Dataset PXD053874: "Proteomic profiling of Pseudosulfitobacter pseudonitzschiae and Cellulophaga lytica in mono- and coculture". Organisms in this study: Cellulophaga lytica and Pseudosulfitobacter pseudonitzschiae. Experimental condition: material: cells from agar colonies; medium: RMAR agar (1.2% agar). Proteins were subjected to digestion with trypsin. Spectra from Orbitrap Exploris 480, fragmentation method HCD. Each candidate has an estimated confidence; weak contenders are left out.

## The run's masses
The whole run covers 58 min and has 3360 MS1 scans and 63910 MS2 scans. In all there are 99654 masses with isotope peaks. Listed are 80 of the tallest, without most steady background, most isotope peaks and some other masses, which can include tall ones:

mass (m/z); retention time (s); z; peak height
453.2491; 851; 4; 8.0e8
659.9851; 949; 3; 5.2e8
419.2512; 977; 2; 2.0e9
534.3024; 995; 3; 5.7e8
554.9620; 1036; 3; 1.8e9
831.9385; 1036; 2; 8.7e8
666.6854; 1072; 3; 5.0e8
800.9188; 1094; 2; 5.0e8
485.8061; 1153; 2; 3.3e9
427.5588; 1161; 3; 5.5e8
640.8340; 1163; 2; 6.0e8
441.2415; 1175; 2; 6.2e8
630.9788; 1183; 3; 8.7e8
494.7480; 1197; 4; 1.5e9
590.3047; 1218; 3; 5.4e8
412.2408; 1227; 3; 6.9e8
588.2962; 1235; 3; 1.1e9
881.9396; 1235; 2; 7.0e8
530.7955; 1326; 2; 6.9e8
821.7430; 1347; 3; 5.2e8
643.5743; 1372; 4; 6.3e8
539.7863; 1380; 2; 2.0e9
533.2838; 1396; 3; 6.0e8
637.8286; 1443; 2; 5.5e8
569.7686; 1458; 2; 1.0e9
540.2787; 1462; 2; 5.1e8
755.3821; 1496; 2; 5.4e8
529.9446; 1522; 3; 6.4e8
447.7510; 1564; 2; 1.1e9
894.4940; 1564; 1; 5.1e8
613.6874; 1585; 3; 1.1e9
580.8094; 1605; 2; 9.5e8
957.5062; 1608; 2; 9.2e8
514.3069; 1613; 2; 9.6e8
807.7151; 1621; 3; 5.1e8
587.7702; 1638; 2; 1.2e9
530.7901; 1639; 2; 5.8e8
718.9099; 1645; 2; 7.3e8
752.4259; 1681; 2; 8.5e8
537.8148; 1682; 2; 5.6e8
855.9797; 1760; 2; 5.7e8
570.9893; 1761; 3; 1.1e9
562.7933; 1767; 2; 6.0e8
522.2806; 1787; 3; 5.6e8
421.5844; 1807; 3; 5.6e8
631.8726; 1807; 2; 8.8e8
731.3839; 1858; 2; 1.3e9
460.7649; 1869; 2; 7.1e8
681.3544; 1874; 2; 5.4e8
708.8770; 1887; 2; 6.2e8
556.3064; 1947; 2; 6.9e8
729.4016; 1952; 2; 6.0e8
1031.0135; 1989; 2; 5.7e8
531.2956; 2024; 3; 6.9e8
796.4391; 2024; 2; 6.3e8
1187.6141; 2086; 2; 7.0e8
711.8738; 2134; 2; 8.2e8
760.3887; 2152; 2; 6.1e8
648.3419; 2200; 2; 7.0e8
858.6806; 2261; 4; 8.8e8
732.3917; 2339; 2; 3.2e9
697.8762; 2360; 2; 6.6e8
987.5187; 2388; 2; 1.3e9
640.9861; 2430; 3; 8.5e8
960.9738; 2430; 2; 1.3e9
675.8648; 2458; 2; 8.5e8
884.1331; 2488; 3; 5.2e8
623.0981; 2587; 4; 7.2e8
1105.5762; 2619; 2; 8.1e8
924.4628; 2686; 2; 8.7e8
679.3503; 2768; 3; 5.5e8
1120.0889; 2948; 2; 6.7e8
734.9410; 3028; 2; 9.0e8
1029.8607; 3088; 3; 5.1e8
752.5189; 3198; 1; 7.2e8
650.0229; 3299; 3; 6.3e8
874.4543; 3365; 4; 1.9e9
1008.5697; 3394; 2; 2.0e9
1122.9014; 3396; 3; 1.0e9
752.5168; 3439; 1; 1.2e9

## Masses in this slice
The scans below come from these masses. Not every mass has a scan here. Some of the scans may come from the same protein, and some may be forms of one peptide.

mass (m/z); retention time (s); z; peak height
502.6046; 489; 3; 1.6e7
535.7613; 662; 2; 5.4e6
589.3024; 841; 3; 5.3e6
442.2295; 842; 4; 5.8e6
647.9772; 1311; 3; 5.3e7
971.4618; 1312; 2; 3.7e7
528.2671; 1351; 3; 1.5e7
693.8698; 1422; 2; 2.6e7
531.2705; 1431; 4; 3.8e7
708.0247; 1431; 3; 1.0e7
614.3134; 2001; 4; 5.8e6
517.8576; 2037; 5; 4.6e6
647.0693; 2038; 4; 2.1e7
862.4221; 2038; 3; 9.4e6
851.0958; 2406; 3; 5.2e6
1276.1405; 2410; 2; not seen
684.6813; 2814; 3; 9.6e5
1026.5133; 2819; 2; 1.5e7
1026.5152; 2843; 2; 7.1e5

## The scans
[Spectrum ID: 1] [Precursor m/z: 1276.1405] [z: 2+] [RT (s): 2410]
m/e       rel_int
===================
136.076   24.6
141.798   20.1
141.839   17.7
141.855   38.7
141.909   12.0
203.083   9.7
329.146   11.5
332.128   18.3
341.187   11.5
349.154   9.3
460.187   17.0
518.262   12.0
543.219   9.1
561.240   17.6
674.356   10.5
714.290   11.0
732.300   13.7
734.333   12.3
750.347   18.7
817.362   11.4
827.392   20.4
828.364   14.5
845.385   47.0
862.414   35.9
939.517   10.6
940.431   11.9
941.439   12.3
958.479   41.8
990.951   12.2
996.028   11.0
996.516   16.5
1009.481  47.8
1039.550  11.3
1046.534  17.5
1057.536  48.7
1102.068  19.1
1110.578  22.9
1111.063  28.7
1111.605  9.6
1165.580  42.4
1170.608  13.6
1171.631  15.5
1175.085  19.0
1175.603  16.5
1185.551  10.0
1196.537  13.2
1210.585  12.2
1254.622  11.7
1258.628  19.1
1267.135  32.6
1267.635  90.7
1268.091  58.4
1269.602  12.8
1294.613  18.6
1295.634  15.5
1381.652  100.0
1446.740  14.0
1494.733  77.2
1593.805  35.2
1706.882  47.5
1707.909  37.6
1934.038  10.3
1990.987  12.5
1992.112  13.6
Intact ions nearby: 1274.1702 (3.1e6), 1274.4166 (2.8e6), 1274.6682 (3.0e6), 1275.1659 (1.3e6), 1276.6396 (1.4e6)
Fragment matches: 518.262 = y_5 | 674.356 = y_6 | 862.414 = y_8 | 1009.481 = y_9 | 1165.580 = y_11 | 1294.613 = y_12 | 1381.652 = y_13 | 1494.733 = y_14 | 1593.805 = y_15 | 1706.882 = y_16 | 1934.038 = y_19 | 996.028 = y_20²⁺ | 1046.534 = y_21²⁺ | 1110.578 = y_22²⁺ | 1175.085 = y_23²⁺ | 203.083 = b_2 | 332.128 = b_3 | 460.187 = b_4 | 561.240 = b_5 | 732.300 = b_8 | 845.385 = b_9 | 958.479 = b_10 | 1057.536 = b_11 | 1170.608 = b_12 | 1102.068 = y_22-NH3²⁺ | 543.219 = b_5-H2O | 714.290 = b_8-H2O | 828.364 = b_9-NH3 | 941.439 = b_10-NH3 | 1267.135 = prec-H2O²⁺ | 1267.635 = prec-NH3²⁺ | 329.146 = internal-AEQ
Rank 1: MAEQTGGGILVISEGVFGMRGEQGK - near certain, 99%
Source protein: 8-amino-7-oxononanoate synthase (Celly_2722, F0RAH6)

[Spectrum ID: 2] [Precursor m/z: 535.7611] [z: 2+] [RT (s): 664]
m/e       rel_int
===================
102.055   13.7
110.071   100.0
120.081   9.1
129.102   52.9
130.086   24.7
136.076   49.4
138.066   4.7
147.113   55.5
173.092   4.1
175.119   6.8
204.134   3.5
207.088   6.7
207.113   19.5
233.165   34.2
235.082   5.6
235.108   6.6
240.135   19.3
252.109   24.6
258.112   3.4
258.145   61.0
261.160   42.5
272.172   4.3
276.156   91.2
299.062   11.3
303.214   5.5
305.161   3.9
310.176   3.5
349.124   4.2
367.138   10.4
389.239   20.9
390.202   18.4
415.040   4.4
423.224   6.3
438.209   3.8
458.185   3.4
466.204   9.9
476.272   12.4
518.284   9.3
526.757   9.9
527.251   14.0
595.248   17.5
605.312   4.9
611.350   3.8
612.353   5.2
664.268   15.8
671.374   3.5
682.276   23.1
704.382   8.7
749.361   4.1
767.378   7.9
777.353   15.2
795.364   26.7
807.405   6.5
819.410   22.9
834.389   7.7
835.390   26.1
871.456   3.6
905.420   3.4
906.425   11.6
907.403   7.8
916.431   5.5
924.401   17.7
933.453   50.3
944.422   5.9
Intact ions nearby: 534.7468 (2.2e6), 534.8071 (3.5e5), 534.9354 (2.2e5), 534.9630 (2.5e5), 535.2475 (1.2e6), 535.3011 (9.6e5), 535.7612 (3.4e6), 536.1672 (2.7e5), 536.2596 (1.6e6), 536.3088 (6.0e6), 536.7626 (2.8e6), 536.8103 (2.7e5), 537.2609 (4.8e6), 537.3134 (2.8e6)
Fragment matches: 147.113 = y_1 | 276.156 = y_2 | 389.239 = y_3 | 476.272 = y_4 | 605.312 = y_5 | 704.382 = y_6 | 819.410 = y_7 | 933.453 = y_8 | 252.109 = b_2 | 367.138 = b_3 | 466.204 = b_4 | 595.248 = b_5 | 682.276 = b_6 | 795.364 = b_7 | 924.401 = b_8 | 129.102 = y_1-H2O | 130.086 = y_1-NH3 | 258.145 = y_2-H2O | 916.431 = y_8-NH3 | 235.082 = b_2-NH3 | 349.124 = b_3-H2O | 664.268 = b_6-H2O | 777.353 = b_7-H2O | 438.209 = a_4 | 526.757 = prec-H2O²⁺ | 527.251 = prec-NH3²⁺ | 458.185 = internal-NDVE | 102.055 = E immonium | 110.071 = H immonium
Rank 1: HNDVESLEK - near certain, 99%
Source protein: 8-amino-7-oxononanoate synthase (Celly_2722, F0RAH6)

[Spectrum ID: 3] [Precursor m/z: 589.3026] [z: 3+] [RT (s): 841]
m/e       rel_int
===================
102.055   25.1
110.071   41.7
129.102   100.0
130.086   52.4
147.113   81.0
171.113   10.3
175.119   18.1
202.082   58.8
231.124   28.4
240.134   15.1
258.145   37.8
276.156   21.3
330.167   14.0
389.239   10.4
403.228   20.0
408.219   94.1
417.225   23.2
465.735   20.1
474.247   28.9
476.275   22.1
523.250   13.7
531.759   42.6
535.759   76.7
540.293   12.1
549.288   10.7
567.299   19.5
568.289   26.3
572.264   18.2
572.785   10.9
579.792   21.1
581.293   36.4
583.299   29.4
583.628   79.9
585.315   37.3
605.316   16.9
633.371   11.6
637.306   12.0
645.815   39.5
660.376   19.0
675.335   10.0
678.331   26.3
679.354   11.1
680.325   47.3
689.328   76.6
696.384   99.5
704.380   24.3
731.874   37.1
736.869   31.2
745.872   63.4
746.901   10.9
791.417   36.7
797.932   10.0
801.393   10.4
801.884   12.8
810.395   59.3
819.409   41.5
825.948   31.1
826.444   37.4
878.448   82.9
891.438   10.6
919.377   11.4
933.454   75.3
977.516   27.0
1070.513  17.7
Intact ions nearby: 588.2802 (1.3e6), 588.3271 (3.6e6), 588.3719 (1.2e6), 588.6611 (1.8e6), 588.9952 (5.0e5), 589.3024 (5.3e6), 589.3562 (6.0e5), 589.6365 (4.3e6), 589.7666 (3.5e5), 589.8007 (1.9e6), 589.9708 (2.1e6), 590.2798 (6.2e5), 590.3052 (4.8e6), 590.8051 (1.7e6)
Compared with scan 2, the neutral mass is about 695.38 Da heavier. Recurring here: scan 2's y_1, y_2, y_3, y_4, y_5, y_6, y_7 and y_8.
Fragment matches: 147.113 = y_1 | 276.156 = y_2 | 389.239 = y_3 | 476.275 = y_4 | 605.316 = y_5 | 704.380 = y_6 | 819.409 = y_7 | 933.454 = y_8 | 1070.513 = y_9 | 535.759 = y_9²⁺ | 568.289 = b_4 | 696.384 = b_5 | 417.225 = b_6²⁺ | 474.247 = b_7²⁺ | 531.759 = b_8²⁺ | 581.293 = b_9²⁺ | 645.815 = b_10²⁺ | 689.328 = b_11²⁺ | 745.872 = b_12²⁺ | 810.395 = b_13²⁺ | 129.102 = y_1-H2O | 130.086 = y_1-NH3 | 258.145 = y_2-H2O | 801.393 = y_7-H2O | 679.354 = b_5-NH3 | 408.219 = b_6-H2O²⁺ | 465.735 = b_7-NH3²⁺ | 523.250 = b_8-NH3²⁺ | 572.785 = b_9-NH3²⁺ | 637.306 = b_10-NH3²⁺ | 680.325 = b_11-H2O²⁺ | 736.869 = b_12-H2O²⁺ | 801.884 = b_13-NH3²⁺ | 540.293 = a_4 | 583.299 = prec-H2O³⁺ | 583.628 = prec-NH3³⁺ | 330.167 = internal-ESL | 102.055 = E immonium | 110.071 = H immonium
Rank 1: RFTYKHNDVESLEK - near certain, 99%
Source protein: 8-amino-7-oxononanoate synthase (Celly_2722, F0RAH6)

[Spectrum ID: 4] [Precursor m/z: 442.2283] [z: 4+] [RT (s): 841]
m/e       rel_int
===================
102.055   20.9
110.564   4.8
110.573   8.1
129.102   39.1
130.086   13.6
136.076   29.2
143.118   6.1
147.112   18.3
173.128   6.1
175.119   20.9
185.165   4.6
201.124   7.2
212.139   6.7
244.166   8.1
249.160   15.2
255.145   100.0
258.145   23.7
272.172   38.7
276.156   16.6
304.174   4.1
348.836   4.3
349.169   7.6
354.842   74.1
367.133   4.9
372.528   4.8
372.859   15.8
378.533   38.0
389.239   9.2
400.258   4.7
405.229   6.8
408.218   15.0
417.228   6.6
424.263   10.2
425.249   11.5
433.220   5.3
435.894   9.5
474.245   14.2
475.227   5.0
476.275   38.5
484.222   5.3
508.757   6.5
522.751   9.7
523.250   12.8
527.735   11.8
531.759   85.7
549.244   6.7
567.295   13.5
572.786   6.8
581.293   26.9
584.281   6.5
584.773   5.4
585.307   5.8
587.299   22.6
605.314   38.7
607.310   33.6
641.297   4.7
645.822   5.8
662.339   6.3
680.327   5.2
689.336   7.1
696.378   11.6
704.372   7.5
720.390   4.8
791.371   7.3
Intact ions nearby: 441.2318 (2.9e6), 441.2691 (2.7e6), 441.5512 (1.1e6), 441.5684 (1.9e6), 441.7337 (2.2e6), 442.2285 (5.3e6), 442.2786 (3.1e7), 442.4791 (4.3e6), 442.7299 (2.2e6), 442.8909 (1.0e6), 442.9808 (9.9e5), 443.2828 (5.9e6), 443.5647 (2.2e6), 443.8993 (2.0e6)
Same neutral mass as scan 3, in a different charge state and at about the same time. Recurring here: scan 3's b_10²⁺, b_11²⁺, y_1, y_2, y_3, y_4, y_5 and y_6.
Fragment matches: 147.112 = y_1 | 276.156 = y_2 | 389.239 = y_3 | 476.275 = y_4 | 605.314 = y_5 | 704.372 = y_6 | 304.174 = b_2 | 405.229 = b_3 | 696.378 = b_5 | 417.228 = b_6²⁺ | 474.245 = b_7²⁺ | 531.759 = b_8²⁺ | 354.842 = b_8³⁺ | 581.293 = b_9²⁺ | 645.822 = b_10²⁺ | 689.336 = b_11²⁺ | 129.102 = y_1-H2O | 130.086 = y_1-NH3 | 258.145 = y_2-H2O | 587.299 = y_5-H2O | 408.218 = b_6-H2O²⁺ | 522.751 = b_8-H2O²⁺ | 523.250 = b_8-NH3²⁺ | 572.786 = b_9-NH3²⁺ | 680.327 = b_11-H2O²⁺ | 173.128 = internal-SL-CO | 201.124 = internal-SL | 367.133 = internal-HND | 102.055 = E immonium | 136.076 = Y immonium
Rank 1: RFTYKHNDVESLEK - near certain, 99%
Source protein: 8-amino-7-oxononanoate synthase (Celly_2722, F0RAH6)

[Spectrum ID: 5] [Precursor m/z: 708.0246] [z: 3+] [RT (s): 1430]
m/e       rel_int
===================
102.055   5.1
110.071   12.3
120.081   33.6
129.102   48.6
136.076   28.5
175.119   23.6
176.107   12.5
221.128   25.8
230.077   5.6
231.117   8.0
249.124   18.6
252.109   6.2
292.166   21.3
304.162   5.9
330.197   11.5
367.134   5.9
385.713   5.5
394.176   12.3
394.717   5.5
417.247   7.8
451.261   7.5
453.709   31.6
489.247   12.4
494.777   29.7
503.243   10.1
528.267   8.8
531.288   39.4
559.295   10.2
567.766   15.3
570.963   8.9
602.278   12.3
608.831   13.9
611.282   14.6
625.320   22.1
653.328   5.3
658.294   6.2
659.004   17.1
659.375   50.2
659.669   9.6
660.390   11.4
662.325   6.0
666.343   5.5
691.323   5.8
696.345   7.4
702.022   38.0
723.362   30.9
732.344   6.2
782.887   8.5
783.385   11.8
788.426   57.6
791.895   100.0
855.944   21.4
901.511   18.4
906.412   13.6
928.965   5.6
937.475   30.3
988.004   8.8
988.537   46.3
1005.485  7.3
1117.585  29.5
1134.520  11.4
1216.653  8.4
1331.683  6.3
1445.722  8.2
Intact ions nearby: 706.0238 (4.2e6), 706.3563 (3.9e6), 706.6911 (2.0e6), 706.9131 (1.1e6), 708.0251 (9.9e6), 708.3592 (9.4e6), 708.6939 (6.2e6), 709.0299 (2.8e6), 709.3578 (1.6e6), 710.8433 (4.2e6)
Fragment matches: 175.119 = y_1 | 304.162 = y_2 | 417.247 = y_3 | 531.288 = y_4 | 330.197 = y_5²⁺ | 788.426 = y_6 | 394.717 = y_6²⁺ | 901.511 = y_7 | 451.261 = y_7²⁺ | 988.537 = y_8 | 494.777 = y_8²⁺ | 1117.585 = y_9 | 559.295 = y_9²⁺ | 1216.653 = y_10 | 608.831 = y_10²⁺ | 1331.683 = y_11 | 666.343 = y_11²⁺ | 1445.722 = y_12 | 723.362 = y_12²⁺ | 791.895 = y_13²⁺ | 855.944 = y_14²⁺ | 570.963 = y_14³⁺ | 937.475 = y_15²⁺ | 625.320 = y_15³⁺ | 988.004 = y_16²⁺ | 659.004 = y_16³⁺ | 249.124 = b_2 | 906.412 = b_7 | 453.709 = b_7²⁺ | 1005.485 = b_8 | 503.243 = b_8²⁺ | 1134.520 = b_9 | 567.766 = b_9²⁺ | 611.282 = b_10²⁺ | 732.344 = b_12²⁺ | 385.713 = y_6-H2O²⁺ | 782.887 = y_13-H2O²⁺ | 783.385 = y_13-NH3²⁺ | 928.965 = y_15-NH3²⁺ | 394.176 = b_3-H2O | 602.278 = b_10-H2O²⁺ | 221.128 = a_2 | 702.022 = prec-H2O³⁺ | 230.077 = internal-ND | 252.109 = internal-HN | 292.166 = internal-YK | 367.134 = internal-HND | 102.055 = E immonium | 110.071 = H immonium | 120.081 = F immonium | 136.076 = Y immonium
Rank 1: FTYKHNDVESLEKNLER - near certain, 99%
Source protein: 8-amino-7-oxononanoate synthase (Celly_2722, F0RAH6)

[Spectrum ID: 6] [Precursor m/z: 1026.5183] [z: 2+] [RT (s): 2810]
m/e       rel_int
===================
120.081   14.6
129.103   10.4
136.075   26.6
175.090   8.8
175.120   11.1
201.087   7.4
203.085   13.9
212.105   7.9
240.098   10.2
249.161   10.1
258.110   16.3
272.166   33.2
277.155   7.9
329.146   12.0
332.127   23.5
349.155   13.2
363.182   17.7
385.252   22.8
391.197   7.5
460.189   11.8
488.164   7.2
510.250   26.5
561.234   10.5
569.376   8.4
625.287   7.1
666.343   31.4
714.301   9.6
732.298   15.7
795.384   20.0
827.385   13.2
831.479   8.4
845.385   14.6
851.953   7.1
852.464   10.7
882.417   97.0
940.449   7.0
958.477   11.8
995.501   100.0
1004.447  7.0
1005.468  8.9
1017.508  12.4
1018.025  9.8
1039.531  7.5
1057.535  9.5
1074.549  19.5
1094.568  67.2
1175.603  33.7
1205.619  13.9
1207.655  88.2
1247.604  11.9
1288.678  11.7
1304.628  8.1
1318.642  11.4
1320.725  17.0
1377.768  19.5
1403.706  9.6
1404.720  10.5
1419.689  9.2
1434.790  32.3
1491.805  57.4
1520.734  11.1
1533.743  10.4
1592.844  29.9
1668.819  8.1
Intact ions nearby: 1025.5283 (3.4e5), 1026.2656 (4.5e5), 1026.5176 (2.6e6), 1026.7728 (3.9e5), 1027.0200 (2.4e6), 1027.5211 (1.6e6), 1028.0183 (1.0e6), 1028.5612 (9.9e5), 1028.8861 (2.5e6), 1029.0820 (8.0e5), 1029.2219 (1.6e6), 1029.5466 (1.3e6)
Against scan 1, the neutral mass is about 499.24 Da lighter. The peaks in common include scan 1's b_2, b_3, b_4, b_5, b_8, b_9, b_10 and b_11. Shifted by that mass: that scan's y_9 to 510.250 (y_4 here), y_11 to 666.343 (y_6 here), y_12 to 795.384 (y_7 here), y_13 to 882.417 (y_8 here), y_14 to 995.501 (y_9 here).
Fragment matches: 175.120 = y_1 | 363.182 = y_3 | 510.250 = y_4 | 666.343 = y_6 | 795.384 = y_7 | 882.417 = y_8 | 995.501 = y_9 | 1094.568 = y_10 | 1207.655 = y_11 | 1320.725 = y_12 | 1377.768 = y_13 | 1434.790 = y_14 | 1491.805 = y_15 | 1592.844 = y_16 | 203.085 = b_2 | 332.127 = b_3 | 460.189 = b_4 | 561.234 = b_5 | 732.298 = b_8 | 845.385 = b_9 | 958.477 = b_10 | 1057.535 = b_11 | 851.953 = y_17-H2O²⁺ | 827.385 = b_9-H2O | 940.449 = b_10-H2O | 1039.531 = b_11-H2O | 175.090 = a_2 | 1017.508 = prec-H2O²⁺ | 201.087 = internal-AE | 240.098 = internal-EQ-H2O | 258.110 = internal-EQ | 329.146 = internal-AEQ | 120.081 = F immonium
Rank 1: MAEQTGGGILVISEGVFGMR - near certain, 99%
Source protein: 8-amino-7-oxononanoate synthase (Celly_2722, F0RAH6)

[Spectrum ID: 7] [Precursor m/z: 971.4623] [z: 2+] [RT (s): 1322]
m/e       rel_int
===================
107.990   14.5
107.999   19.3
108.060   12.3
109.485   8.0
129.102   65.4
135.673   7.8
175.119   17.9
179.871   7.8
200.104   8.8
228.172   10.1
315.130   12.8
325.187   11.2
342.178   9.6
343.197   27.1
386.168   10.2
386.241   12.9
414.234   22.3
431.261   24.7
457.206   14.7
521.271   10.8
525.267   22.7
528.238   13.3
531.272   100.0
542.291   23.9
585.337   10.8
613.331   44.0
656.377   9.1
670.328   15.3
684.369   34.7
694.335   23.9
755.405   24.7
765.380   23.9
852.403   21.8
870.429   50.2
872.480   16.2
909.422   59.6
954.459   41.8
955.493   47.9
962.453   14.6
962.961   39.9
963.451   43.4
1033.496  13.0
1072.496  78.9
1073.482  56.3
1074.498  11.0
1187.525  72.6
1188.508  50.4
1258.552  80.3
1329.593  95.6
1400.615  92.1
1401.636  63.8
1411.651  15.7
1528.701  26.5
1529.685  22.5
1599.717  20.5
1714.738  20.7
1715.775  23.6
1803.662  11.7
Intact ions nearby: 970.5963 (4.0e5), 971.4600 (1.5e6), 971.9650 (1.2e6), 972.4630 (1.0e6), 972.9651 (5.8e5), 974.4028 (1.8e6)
Fragment matches: 175.119 = y_1 | 531.272 = y_5 | 694.335 = y_6 | 765.380 = y_7 | 852.403 = y_8 | 909.422 = y_9 | 1072.496 = y_10 | 1187.525 = y_11 | 1258.552 = y_12 | 1329.593 = y_13 | 1400.615 = y_14 | 1528.701 = y_15 | 1599.717 = y_16 | 1714.738 = y_17 | 228.172 = b_2 | 343.197 = b_3 | 414.234 = b_4 | 542.291 = b_5 | 613.331 = b_6 | 684.369 = b_7 | 755.405 = b_8 | 870.429 = b_9 | 1033.496 = b_10 | 1411.651 = b_14 | 528.238 = y_10-NH3²⁺ | 325.187 = b_3-H2O | 525.267 = b_5-NH3 | 1073.482 = b_11-NH3 | 386.241 = a_4 | 585.337 = a_6 | 656.377 = a_7 | 962.453 = prec-H2O²⁺ | 962.961 = prec-NH3²⁺ | 200.104 = internal-AQ | 315.130 = internal-DAQ | 342.178 = internal-AQAA | 386.168 = internal-DAQA
Rank 1: KVDAQAAADYGSAYPMGAR - near certain, 99%
Source protein: 8-amino-7-oxononanoate synthase (Celly_2722, F0RAH6)

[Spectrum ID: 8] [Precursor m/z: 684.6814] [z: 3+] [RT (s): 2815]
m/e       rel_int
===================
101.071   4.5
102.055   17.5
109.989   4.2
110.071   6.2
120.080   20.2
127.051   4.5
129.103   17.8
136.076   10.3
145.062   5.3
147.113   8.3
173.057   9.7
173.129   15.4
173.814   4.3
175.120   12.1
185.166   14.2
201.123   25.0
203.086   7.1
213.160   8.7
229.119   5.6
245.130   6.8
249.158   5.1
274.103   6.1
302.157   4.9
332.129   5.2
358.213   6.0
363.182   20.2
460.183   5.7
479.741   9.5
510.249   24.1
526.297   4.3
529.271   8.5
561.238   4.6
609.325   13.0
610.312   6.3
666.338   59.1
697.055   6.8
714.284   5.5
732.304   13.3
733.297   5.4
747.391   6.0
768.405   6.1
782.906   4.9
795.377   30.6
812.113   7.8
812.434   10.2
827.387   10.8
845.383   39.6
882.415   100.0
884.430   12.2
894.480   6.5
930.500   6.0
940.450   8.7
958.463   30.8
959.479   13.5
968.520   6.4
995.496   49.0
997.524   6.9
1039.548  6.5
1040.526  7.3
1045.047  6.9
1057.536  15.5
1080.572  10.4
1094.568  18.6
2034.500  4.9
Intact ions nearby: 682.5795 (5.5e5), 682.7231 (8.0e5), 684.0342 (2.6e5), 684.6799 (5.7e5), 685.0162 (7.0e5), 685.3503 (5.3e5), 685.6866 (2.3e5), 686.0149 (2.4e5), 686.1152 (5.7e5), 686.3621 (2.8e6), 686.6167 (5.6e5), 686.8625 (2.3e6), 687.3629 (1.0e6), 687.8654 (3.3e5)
The same neutral mass as scan 6, at another charge and at about the same time. The peaks in common include scan 6's y_1, y_3, y_4, y_6, y_7, y_8, y_9 and y_10.
Fragment matches: 175.120 = y_1 | 363.182 = y_3 | 510.249 = y_4 | 609.325 = y_5 | 666.338 = y_6 | 795.377 = y_7 | 882.415 = y_8 | 995.496 = y_9 | 1094.568 = y_10 | 203.086 = b_2 | 332.129 = b_3 | 460.183 = b_4 | 561.238 = b_5 | 732.304 = b_8 | 845.383 = b_9 | 958.463 = b_10 | 1057.536 = b_11 | 714.284 = b_8-H2O | 827.387 = b_9-H2O | 940.450 = b_10-H2O | 1040.526 = b_11-NH3 | 173.129 = internal-IS-CO | 185.166 = internal-LV-CO | 201.123 = internal-IS | 213.160 = internal-LV | 274.103 = internal-SEG | 101.071 = Q immonium | 102.055 = E immonium | 120.080 = F immonium
Rank 1: MAEQTGGGILVISEGVFGMR - near certain, 99%
Source protein: 8-amino-7-oxononanoate synthase (Celly_2722, F0RAH6)

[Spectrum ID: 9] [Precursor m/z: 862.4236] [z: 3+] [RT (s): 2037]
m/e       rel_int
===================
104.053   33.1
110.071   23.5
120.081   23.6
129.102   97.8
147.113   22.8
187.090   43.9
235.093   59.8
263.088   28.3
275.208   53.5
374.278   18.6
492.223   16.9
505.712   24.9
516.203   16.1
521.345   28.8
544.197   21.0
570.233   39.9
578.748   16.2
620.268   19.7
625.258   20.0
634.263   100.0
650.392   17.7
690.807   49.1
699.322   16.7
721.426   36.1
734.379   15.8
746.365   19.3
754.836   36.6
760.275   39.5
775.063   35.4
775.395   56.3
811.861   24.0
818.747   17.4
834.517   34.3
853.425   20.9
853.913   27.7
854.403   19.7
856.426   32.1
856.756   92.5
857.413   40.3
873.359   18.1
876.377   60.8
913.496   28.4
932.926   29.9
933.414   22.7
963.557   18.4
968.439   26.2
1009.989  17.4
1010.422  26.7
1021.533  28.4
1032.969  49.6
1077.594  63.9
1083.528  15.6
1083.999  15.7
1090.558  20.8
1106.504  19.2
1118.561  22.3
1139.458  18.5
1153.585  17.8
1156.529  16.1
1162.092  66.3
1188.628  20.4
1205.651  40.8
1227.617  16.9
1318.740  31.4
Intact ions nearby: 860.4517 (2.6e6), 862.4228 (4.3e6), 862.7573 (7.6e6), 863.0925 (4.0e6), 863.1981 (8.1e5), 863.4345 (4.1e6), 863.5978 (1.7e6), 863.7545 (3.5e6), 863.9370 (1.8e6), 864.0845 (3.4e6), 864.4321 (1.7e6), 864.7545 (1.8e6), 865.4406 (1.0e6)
Fragment matches: 147.113 = y_1 | 275.208 = y_2 | 374.278 = y_3 | 521.345 = y_4 | 650.392 = y_5 | 721.426 = y_6 | 834.517 = y_7 | 963.557 = y_8 | 1077.594 = y_9 | 1205.651 = y_10 | 1318.740 = y_11 | 913.496 = y_15²⁺ | 1021.533 = y_17²⁺ | 1118.561 = y_19²⁺ | 1162.092 = y_20²⁺ | 775.063 = y_20³⁺ | 1227.617 = y_21²⁺ | 818.747 = y_21³⁺ | 263.088 = b_2 | 544.197 = b_5 | 760.275 = b_7 | 873.359 = b_8 | 1010.422 = b_9 | 505.712 = b_9²⁺ | 1139.458 = b_10 | 570.233 = b_10²⁺ | 634.263 = b_11²⁺ | 690.807 = b_12²⁺ | 754.836 = b_13²⁺ | 811.861 = b_14²⁺ | 876.377 = b_15²⁺ | 932.926 = b_16²⁺ | 968.439 = b_17²⁺ | 1032.969 = b_18²⁺ | 1106.504 = b_19²⁺ | 129.102 = y_1-H2O | 1188.628 = y_10-NH3 | 1153.585 = y_20-NH3²⁺ | 625.258 = b_11-H2O²⁺ | 235.093 = a_2 | 516.203 = a_5 | 856.426 = prec-H2O³⁺ | 856.756 = prec-NH3³⁺ | 104.053 = M immonium | 110.071 = H immonium | 120.081 = F immonium | 775.395 = y_20³⁺+i
Rank 1: MMSGHTDLHEQLQNELAEFVKK - near certain, 99%
Source protein: 8-amino-7-oxononanoate synthase (Celly_2722, F0RAH6)

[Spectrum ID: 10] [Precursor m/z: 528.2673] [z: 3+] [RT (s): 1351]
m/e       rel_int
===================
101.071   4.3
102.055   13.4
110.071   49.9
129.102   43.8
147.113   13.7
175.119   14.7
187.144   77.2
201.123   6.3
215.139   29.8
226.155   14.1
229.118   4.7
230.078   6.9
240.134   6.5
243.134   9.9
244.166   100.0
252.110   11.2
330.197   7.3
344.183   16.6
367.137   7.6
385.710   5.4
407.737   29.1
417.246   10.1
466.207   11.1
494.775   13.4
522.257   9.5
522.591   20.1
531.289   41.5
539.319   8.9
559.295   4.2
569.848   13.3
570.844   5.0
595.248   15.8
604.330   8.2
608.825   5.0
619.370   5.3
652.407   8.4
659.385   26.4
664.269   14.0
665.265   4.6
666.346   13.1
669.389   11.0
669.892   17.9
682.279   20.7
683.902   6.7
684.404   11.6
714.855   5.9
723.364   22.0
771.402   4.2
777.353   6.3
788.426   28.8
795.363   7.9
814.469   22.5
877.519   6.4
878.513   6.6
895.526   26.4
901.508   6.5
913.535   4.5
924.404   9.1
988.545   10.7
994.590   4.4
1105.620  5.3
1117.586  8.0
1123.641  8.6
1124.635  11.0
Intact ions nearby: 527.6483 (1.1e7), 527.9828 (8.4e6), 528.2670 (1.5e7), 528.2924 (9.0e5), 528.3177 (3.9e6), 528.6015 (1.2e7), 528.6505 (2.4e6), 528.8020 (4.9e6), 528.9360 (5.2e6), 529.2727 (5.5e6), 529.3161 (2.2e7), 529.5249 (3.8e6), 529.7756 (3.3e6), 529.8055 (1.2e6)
Relative to scan 2, this peptide measures about 512.27 Da heavier. The peaks in common include that scan's b_2, b_3, b_4, b_5, b_6, b_7 and b_8. Shifted by that mass: that scan's y_1 to 659.385 (y_5 here), y_2 to 788.426 (y_6 here), y_3 to 901.508 (y_7 here), y_4 to 988.545 (y_8 here), y_5 to 1117.586 (y_9 here).
Fragment matches: 175.119 = y_1 | 417.246 = y_3 | 531.289 = y_4 | 659.385 = y_5 | 330.197 = y_5²⁺ | 788.426 = y_6 | 901.508 = y_7 | 988.545 = y_8 | 494.775 = y_8²⁺ | 1117.586 = y_9 | 559.295 = y_9²⁺ | 608.825 = y_10²⁺ | 666.346 = y_11²⁺ | 723.364 = y_12²⁺ | 252.110 = b_2 | 367.137 = b_3 | 466.207 = b_4 | 595.248 = b_5 | 682.279 = b_6 | 795.363 = b_7 | 924.404 = b_8 | 771.402 = y_6-NH3 | 385.710 = y_6-H2O²⁺ | 714.855 = y_12-NH3²⁺ | 664.269 = b_6-H2O | 777.353 = b_7-H2O | 522.257 = prec-H2O³⁺ | 522.591 = prec-NH3³⁺ | 201.123 = internal-SL | 215.139 = internal-LE-CO | 229.118 = internal-VE | 230.078 = internal-ND | 243.134 = internal-LE | 102.055 = E immonium | 110.071 = H immonium
Rank 1: HNDVESLEKNLER - near certain, 99%
Source protein: 8-amino-7-oxononanoate synthase (Celly_2722, F0RAH6)

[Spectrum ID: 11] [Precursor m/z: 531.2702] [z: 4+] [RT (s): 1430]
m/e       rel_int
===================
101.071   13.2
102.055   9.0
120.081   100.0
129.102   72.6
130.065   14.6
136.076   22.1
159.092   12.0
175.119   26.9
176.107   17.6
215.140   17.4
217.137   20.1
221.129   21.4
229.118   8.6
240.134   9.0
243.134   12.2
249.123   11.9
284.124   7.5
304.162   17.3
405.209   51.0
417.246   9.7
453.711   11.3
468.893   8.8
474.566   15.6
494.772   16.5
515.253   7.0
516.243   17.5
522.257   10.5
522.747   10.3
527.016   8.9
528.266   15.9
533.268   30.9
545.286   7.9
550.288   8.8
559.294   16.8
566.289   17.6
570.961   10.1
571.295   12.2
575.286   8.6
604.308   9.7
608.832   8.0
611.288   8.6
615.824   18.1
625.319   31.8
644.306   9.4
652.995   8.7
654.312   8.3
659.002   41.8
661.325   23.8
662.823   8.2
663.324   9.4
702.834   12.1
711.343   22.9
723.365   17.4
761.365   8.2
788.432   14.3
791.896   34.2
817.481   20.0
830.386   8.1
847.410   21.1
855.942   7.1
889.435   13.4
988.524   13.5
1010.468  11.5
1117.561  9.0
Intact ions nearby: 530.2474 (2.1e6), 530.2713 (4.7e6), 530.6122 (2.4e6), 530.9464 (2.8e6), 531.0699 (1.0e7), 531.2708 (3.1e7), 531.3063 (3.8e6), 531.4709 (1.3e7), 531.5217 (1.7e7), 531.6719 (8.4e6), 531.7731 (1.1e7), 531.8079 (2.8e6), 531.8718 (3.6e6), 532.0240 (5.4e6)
Same neutral mass as scan 5, in a different charge state and at about the same time. Recurring here: scan 5's y_9²⁺, y_10²⁺, y_12²⁺, y_13²⁺, y_14²⁺, y_14³⁺, y_15³⁺ and y_16³⁺.
Fragment matches: 175.119 = y_1 | 304.162 = y_2 | 417.246 = y_3 | 788.432 = y_6 | 494.772 = y_8²⁺ | 559.294 = y_9²⁺ | 608.832 = y_10²⁺ | 723.365 = y_12²⁺ | 791.896 = y_13²⁺ | 528.266 = y_13³⁺ | 855.942 = y_14²⁺ | 570.961 = y_14³⁺ | 625.319 = y_15³⁺ | 659.002 = y_16³⁺ | 249.123 = b_2 | 453.711 = b_7²⁺ | 550.288 = y_9-H2O²⁺ | 221.129 = a_2 | 527.016 = prec-NH3⁴⁺ | 215.140 = internal-LE-CO | 229.118 = internal-VE | 243.134 = internal-LE | 102.055 = E immonium | 120.081 = F immonium | 136.076 = Y immonium | 571.295 = y_14³⁺+i
Rank 1: FTYKHNDVESLEKNLER - near certain, 99%
Source protein: 8-amino-7-oxononanoate synthase (Celly_2722, F0RAH6)

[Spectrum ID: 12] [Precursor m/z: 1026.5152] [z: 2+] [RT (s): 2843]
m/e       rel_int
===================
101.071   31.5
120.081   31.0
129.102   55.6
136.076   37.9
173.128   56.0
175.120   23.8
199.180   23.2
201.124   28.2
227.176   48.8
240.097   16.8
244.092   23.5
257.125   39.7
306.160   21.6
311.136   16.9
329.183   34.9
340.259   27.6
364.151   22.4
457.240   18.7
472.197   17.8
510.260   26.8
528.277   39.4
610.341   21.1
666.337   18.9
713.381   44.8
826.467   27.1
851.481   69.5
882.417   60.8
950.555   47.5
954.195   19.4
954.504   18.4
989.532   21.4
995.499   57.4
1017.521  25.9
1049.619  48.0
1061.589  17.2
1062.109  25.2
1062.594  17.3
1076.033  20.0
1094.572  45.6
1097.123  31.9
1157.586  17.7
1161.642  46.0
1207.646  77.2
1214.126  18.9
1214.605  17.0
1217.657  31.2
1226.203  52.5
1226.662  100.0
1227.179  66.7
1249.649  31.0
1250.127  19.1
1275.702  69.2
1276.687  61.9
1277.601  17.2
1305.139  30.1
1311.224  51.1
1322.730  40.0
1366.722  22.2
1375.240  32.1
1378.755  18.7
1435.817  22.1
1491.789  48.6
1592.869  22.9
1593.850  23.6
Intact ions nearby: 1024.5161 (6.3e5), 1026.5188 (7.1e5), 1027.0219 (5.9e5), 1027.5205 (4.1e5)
The same precursor as scan 6. Recurring here: that scan's y_1, y_6, y_8, y_9, y_10, y_11, y_15 and y_16.
Fragment matches: 175.120 = y_1 | 306.160 = y_2 | 666.337 = y_6 | 882.417 = y_8 | 995.499 = y_9 | 1094.572 = y_10 | 1207.646 = y_11 | 1491.789 = y_15 | 1592.869 = y_16 | 1017.521 = prec-H2O²⁺ | 101.071 = Q immonium | 120.081 = F immonium
Rank 1: MAEQTGGGILVISEGVFGMR - very likely, 90%
Source protein: 8-amino-7-oxononanoate synthase (Celly_2722, F0RAH6)

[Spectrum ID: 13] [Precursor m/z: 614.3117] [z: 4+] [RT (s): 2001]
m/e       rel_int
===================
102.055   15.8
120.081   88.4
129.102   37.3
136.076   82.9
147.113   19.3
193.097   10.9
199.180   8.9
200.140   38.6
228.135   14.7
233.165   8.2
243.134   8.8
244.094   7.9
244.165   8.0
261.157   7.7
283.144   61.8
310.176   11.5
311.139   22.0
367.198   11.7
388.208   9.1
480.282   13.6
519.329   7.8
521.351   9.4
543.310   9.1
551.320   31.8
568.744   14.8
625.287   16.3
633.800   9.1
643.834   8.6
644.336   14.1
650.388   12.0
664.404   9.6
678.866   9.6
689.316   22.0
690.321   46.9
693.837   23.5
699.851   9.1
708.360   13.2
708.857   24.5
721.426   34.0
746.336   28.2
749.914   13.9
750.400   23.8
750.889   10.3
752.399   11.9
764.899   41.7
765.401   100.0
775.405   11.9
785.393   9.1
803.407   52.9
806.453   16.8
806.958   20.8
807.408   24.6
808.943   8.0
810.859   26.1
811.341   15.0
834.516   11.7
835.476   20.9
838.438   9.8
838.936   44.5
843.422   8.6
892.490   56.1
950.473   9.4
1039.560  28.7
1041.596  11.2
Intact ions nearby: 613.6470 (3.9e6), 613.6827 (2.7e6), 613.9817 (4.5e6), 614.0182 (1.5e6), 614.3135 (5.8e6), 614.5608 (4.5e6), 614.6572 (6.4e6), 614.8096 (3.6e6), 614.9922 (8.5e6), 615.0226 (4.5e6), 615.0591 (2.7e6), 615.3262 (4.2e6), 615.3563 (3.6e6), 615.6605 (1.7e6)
Compared with scan 9, the neutral mass is about 131.03 Da lighter. The peaks in common include that scan's y_1, y_5, y_6 and y_7. Moved by the same mass, divided by the ion's charge: that scan's b_11²⁺ to 568.744 (b_10²⁺ here), b_12²⁺ to 625.287 (b_11²⁺ here), b_13²⁺ to 689.316 (b_12²⁺ here), b_14²⁺ to 746.336 (b_13²⁺ here), b_15²⁺ to 810.859 (b_14²⁺ here).
Fragment matches: 147.113 = y_1 | 650.388 = y_5 | 721.426 = y_6 | 834.516 = y_7 | 568.744 = b_10²⁺ | 625.287 = b_11²⁺ | 689.316 = b_12²⁺ | 746.336 = b_13²⁺ | 810.859 = b_14²⁺ | 129.102 = y_1-H2O | 102.055 = E immonium | 120.081 = F immonium
Rank 1: MSGHTDLHEQLQNELAEFVKK - very likely, 90%
Source protein: 8-amino-7-oxononanoate synthase (Celly_2722, F0RAH6)

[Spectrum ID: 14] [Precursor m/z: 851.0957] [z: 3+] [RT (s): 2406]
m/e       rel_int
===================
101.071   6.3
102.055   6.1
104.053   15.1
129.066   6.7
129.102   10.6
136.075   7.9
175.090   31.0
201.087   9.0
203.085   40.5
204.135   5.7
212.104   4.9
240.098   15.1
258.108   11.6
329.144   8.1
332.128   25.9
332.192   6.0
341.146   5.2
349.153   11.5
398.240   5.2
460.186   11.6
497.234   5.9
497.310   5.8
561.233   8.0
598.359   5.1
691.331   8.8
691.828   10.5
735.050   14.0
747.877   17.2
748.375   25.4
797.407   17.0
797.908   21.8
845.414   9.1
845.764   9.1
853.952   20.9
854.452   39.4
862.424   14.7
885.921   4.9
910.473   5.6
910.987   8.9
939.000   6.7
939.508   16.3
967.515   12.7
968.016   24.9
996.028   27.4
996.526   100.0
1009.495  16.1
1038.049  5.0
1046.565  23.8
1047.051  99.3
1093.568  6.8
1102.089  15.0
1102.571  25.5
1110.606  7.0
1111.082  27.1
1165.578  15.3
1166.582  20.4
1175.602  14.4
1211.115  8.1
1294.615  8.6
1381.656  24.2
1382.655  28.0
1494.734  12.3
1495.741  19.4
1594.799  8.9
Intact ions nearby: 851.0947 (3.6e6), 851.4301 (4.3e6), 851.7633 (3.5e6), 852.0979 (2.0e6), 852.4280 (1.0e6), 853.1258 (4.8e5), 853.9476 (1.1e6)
The same neutral mass as scan 1, in a different charge state and at about the same time. Recurring here: that scan's b_5, y_8, y_9, y_11, y_12, y_13, y_14 and y_20²⁺.
Fragment matches: 204.135 = y_2 | 332.192 = y_3 | 862.424 = y_8 | 1009.495 = y_9 | 1165.578 = y_11 | 1294.615 = y_12 | 1381.656 = y_13 | 691.331 = y_13²⁺ | 1494.734 = y_14 | 747.877 = y_14²⁺ | 797.407 = y_15²⁺ | 853.952 = y_16²⁺ | 939.000 = y_18²⁺ | 967.515 = y_19²⁺ | 996.028 = y_20²⁺ | 1046.565 = y_21²⁺ | 203.085 = b_2 | 332.128 = b_3 | 460.186 = b_4 | 561.233 = b_5 | 129.102 = y_1-H2O | 1038.049 = y_21-NH3²⁺ | 1166.582 = y_23-NH3²⁺ | 175.090 = a_2 | 845.414 = prec-NH3³⁺ | 329.144 = internal-AEQ | 101.071 = Q immonium | 102.055 = E immonium | 104.053 = M immonium | 691.828 = y_13²⁺+i | 748.375 = y_14²⁺+i | 797.908 = y_15²⁺+i | 854.452 = y_16²⁺+i | 968.016 = y_19²⁺+i | 1382.655 = y_13+i | 1495.741 = y_14+i
Rank 1: MAEQTGGGILVISEGVFGMRGEQGK - near certain, 99%
Source protein: 8-amino-7-oxononanoate synthase (Celly_2722, F0RAH6)

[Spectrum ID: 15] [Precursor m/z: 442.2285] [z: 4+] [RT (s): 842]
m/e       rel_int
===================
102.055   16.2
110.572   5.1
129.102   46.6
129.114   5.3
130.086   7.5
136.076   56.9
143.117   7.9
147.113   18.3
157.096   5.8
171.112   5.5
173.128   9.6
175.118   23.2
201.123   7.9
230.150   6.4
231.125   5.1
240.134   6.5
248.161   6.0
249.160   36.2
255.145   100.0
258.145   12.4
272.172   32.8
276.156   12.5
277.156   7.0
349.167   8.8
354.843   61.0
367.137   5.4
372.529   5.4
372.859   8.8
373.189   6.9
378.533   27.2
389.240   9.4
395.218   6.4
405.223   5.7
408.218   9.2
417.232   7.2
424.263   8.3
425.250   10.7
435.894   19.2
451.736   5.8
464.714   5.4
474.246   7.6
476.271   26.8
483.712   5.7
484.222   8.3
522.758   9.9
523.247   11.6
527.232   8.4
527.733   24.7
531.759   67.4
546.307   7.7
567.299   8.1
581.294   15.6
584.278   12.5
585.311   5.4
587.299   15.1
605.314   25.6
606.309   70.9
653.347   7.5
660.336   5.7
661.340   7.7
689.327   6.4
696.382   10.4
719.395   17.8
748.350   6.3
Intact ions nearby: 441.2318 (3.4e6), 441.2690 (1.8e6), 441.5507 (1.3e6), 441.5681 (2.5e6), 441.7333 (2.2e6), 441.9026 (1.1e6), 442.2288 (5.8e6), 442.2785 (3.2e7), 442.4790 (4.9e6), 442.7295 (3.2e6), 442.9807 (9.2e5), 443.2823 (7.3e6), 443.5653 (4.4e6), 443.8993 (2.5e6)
The same precursor as scan 4 and at about the same time. The peaks in common include scan 4's b_8³⁺, b_9²⁺, b_11²⁺, y_1, y_2, y_3, y_4 and y_5.
Fragment matches: 147.113 = y_1 | 276.156 = y_2 | 389.240 = y_3 | 476.271 = y_4 | 605.314 = y_5 | 405.223 = b_3 | 696.382 = b_5 | 474.246 = b_7²⁺ | 531.759 = b_8²⁺ | 354.843 = b_8³⁺ | 581.294 = b_9²⁺ | 689.327 = b_11²⁺ | 129.102 = y_1-H2O | 130.086 = y_1-NH3 | 258.145 = y_2-H2O | 587.299 = y_5-H2O | 408.218 = b_6-H2O²⁺ | 522.758 = b_8-H2O²⁺ | 523.247 = b_8-NH3²⁺ | 129.114 = a_1 | 367.137 = internal-HND | 102.055 = E immonium | 136.076 = Y immonium
Rank 1: RFTYKHNDVESLEK - near certain, 99%
Source protein: 8-amino-7-oxononanoate synthase (Celly_2722, F0RAH6)

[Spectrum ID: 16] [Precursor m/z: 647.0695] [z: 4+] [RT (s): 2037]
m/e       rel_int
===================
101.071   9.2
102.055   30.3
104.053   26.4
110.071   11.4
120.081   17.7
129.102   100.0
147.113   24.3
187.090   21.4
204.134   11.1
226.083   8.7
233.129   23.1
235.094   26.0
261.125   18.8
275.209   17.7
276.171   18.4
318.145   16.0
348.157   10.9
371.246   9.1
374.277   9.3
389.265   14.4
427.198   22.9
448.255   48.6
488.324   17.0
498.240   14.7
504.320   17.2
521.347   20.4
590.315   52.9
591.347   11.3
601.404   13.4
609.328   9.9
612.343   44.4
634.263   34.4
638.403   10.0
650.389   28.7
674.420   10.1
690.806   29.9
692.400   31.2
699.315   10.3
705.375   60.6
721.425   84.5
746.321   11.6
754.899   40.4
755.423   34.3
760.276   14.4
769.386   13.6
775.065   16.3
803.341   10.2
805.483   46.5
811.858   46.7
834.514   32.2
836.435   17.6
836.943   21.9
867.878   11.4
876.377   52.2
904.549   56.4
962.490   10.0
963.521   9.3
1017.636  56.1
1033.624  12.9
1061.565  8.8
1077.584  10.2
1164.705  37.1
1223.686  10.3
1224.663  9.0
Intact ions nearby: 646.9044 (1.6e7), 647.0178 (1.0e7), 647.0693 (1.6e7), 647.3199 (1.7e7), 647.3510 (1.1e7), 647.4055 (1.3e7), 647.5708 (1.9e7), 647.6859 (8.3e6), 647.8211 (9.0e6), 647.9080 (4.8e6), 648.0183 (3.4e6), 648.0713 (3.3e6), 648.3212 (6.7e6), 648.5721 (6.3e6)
The same neutral mass as scan 9, in a different charge state and at about the same time. The peaks in common include scan 9's y_1, y_2, y_3, y_4, y_5, y_6, y_7 and y_20³⁺.
Fragment matches: 147.113 = y_1 | 275.209 = y_2 | 374.277 = y_3 | 521.347 = y_4 | 650.389 = y_5 | 721.425 = y_6 | 834.514 = y_7 | 609.328 = y_15³⁺ | 775.065 = y_20³⁺ | 760.276 = b_7 | 634.263 = b_11²⁺ | 690.806 = b_12²⁺ | 811.858 = b_14²⁺ | 876.377 = b_15²⁺ | 129.102 = y_1-H2O | 504.320 = y_4-NH3 | 962.490 = y_16-NH3²⁺ | 746.321 = b_13-NH3²⁺ | 803.341 = b_14-NH3²⁺ | 235.094 = a_2 | 348.157 = internal-AEF | 101.071 = Q immonium | 102.055 = E immonium | 104.053 = M immonium | 110.071 = H immonium | 120.081 = F immonium
Rank 1: MMSGHTDLHEQLQNELAEFVKK - near certain, 99%
Source protein: 8-amino-7-oxononanoate synthase (Celly_2722, F0RAH6)

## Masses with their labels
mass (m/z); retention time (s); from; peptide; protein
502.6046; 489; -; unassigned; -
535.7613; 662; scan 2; HNDVESLEK; 8-amino-7-oxononanoate synthase (F0RAH6)
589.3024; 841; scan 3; RFTYKHNDVESLEK; 8-amino-7-oxononanoate synthase (F0RAH6)
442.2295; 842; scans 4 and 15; RFTYKHNDVESLEK; 8-amino-7-oxononanoate synthase (F0RAH6)
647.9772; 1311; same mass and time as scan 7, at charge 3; KVDAQAAADYGSAYPMGAR; 8-amino-7-oxononanoate synthase (F0RAH6)
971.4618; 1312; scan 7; KVDAQAAADYGSAYPMGAR; 8-amino-7-oxononanoate synthase (F0RAH6)
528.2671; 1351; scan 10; HNDVESLEKNLER; 8-amino-7-oxononanoate synthase (F0RAH6)
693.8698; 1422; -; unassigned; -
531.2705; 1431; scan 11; FTYKHNDVESLEKNLER; 8-amino-7-oxononanoate synthase (F0RAH6)
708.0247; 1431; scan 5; FTYKHNDVESLEKNLER; 8-amino-7-oxononanoate synthase (F0RAH6)
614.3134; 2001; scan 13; MSGHTDLHEQLQNELAEFVKK; 8-amino-7-oxononanoate synthase (F0RAH6)
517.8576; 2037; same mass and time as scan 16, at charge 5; MMSGHTDLHEQLQNELAEFVKK; 8-amino-7-oxononanoate synthase (F0RAH6)
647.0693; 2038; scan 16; MMSGHTDLHEQLQNELAEFVKK; 8-amino-7-oxononanoate synthase (F0RAH6)
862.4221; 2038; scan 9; MMSGHTDLHEQLQNELAEFVKK; 8-amino-7-oxononanoate synthase (F0RAH6)
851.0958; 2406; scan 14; MAEQTGGGILVISEGVFGMRGEQGK; 8-amino-7-oxononanoate synthase (F0RAH6)
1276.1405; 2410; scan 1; MAEQTGGGILVISEGVFGMRGEQGK; 8-amino-7-oxononanoate synthase (F0RAH6)
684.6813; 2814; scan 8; MAEQTGGGILVISEGVFGMR; 8-amino-7-oxononanoate synthase (F0RAH6)
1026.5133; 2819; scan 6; MAEQTGGGILVISEGVFGMR; 8-amino-7-oxononanoate synthase (F0RAH6)
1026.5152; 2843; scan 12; MAEQTGGGILVISEGVFGMR; 8-amino-7-oxononanoate synthase (F0RAH6)

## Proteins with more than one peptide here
- Scans 1, 2, 3, 4, 5, 6, 7, 8, 9, 10, 11, 12, 13, 14, 15 and 16: 9 peptides of 8-amino-7-oxononanoate synthase (Celly_2722, F0RAH6). These scans cover residues 65-105, 153-170 and 174-198 of its 419 residues.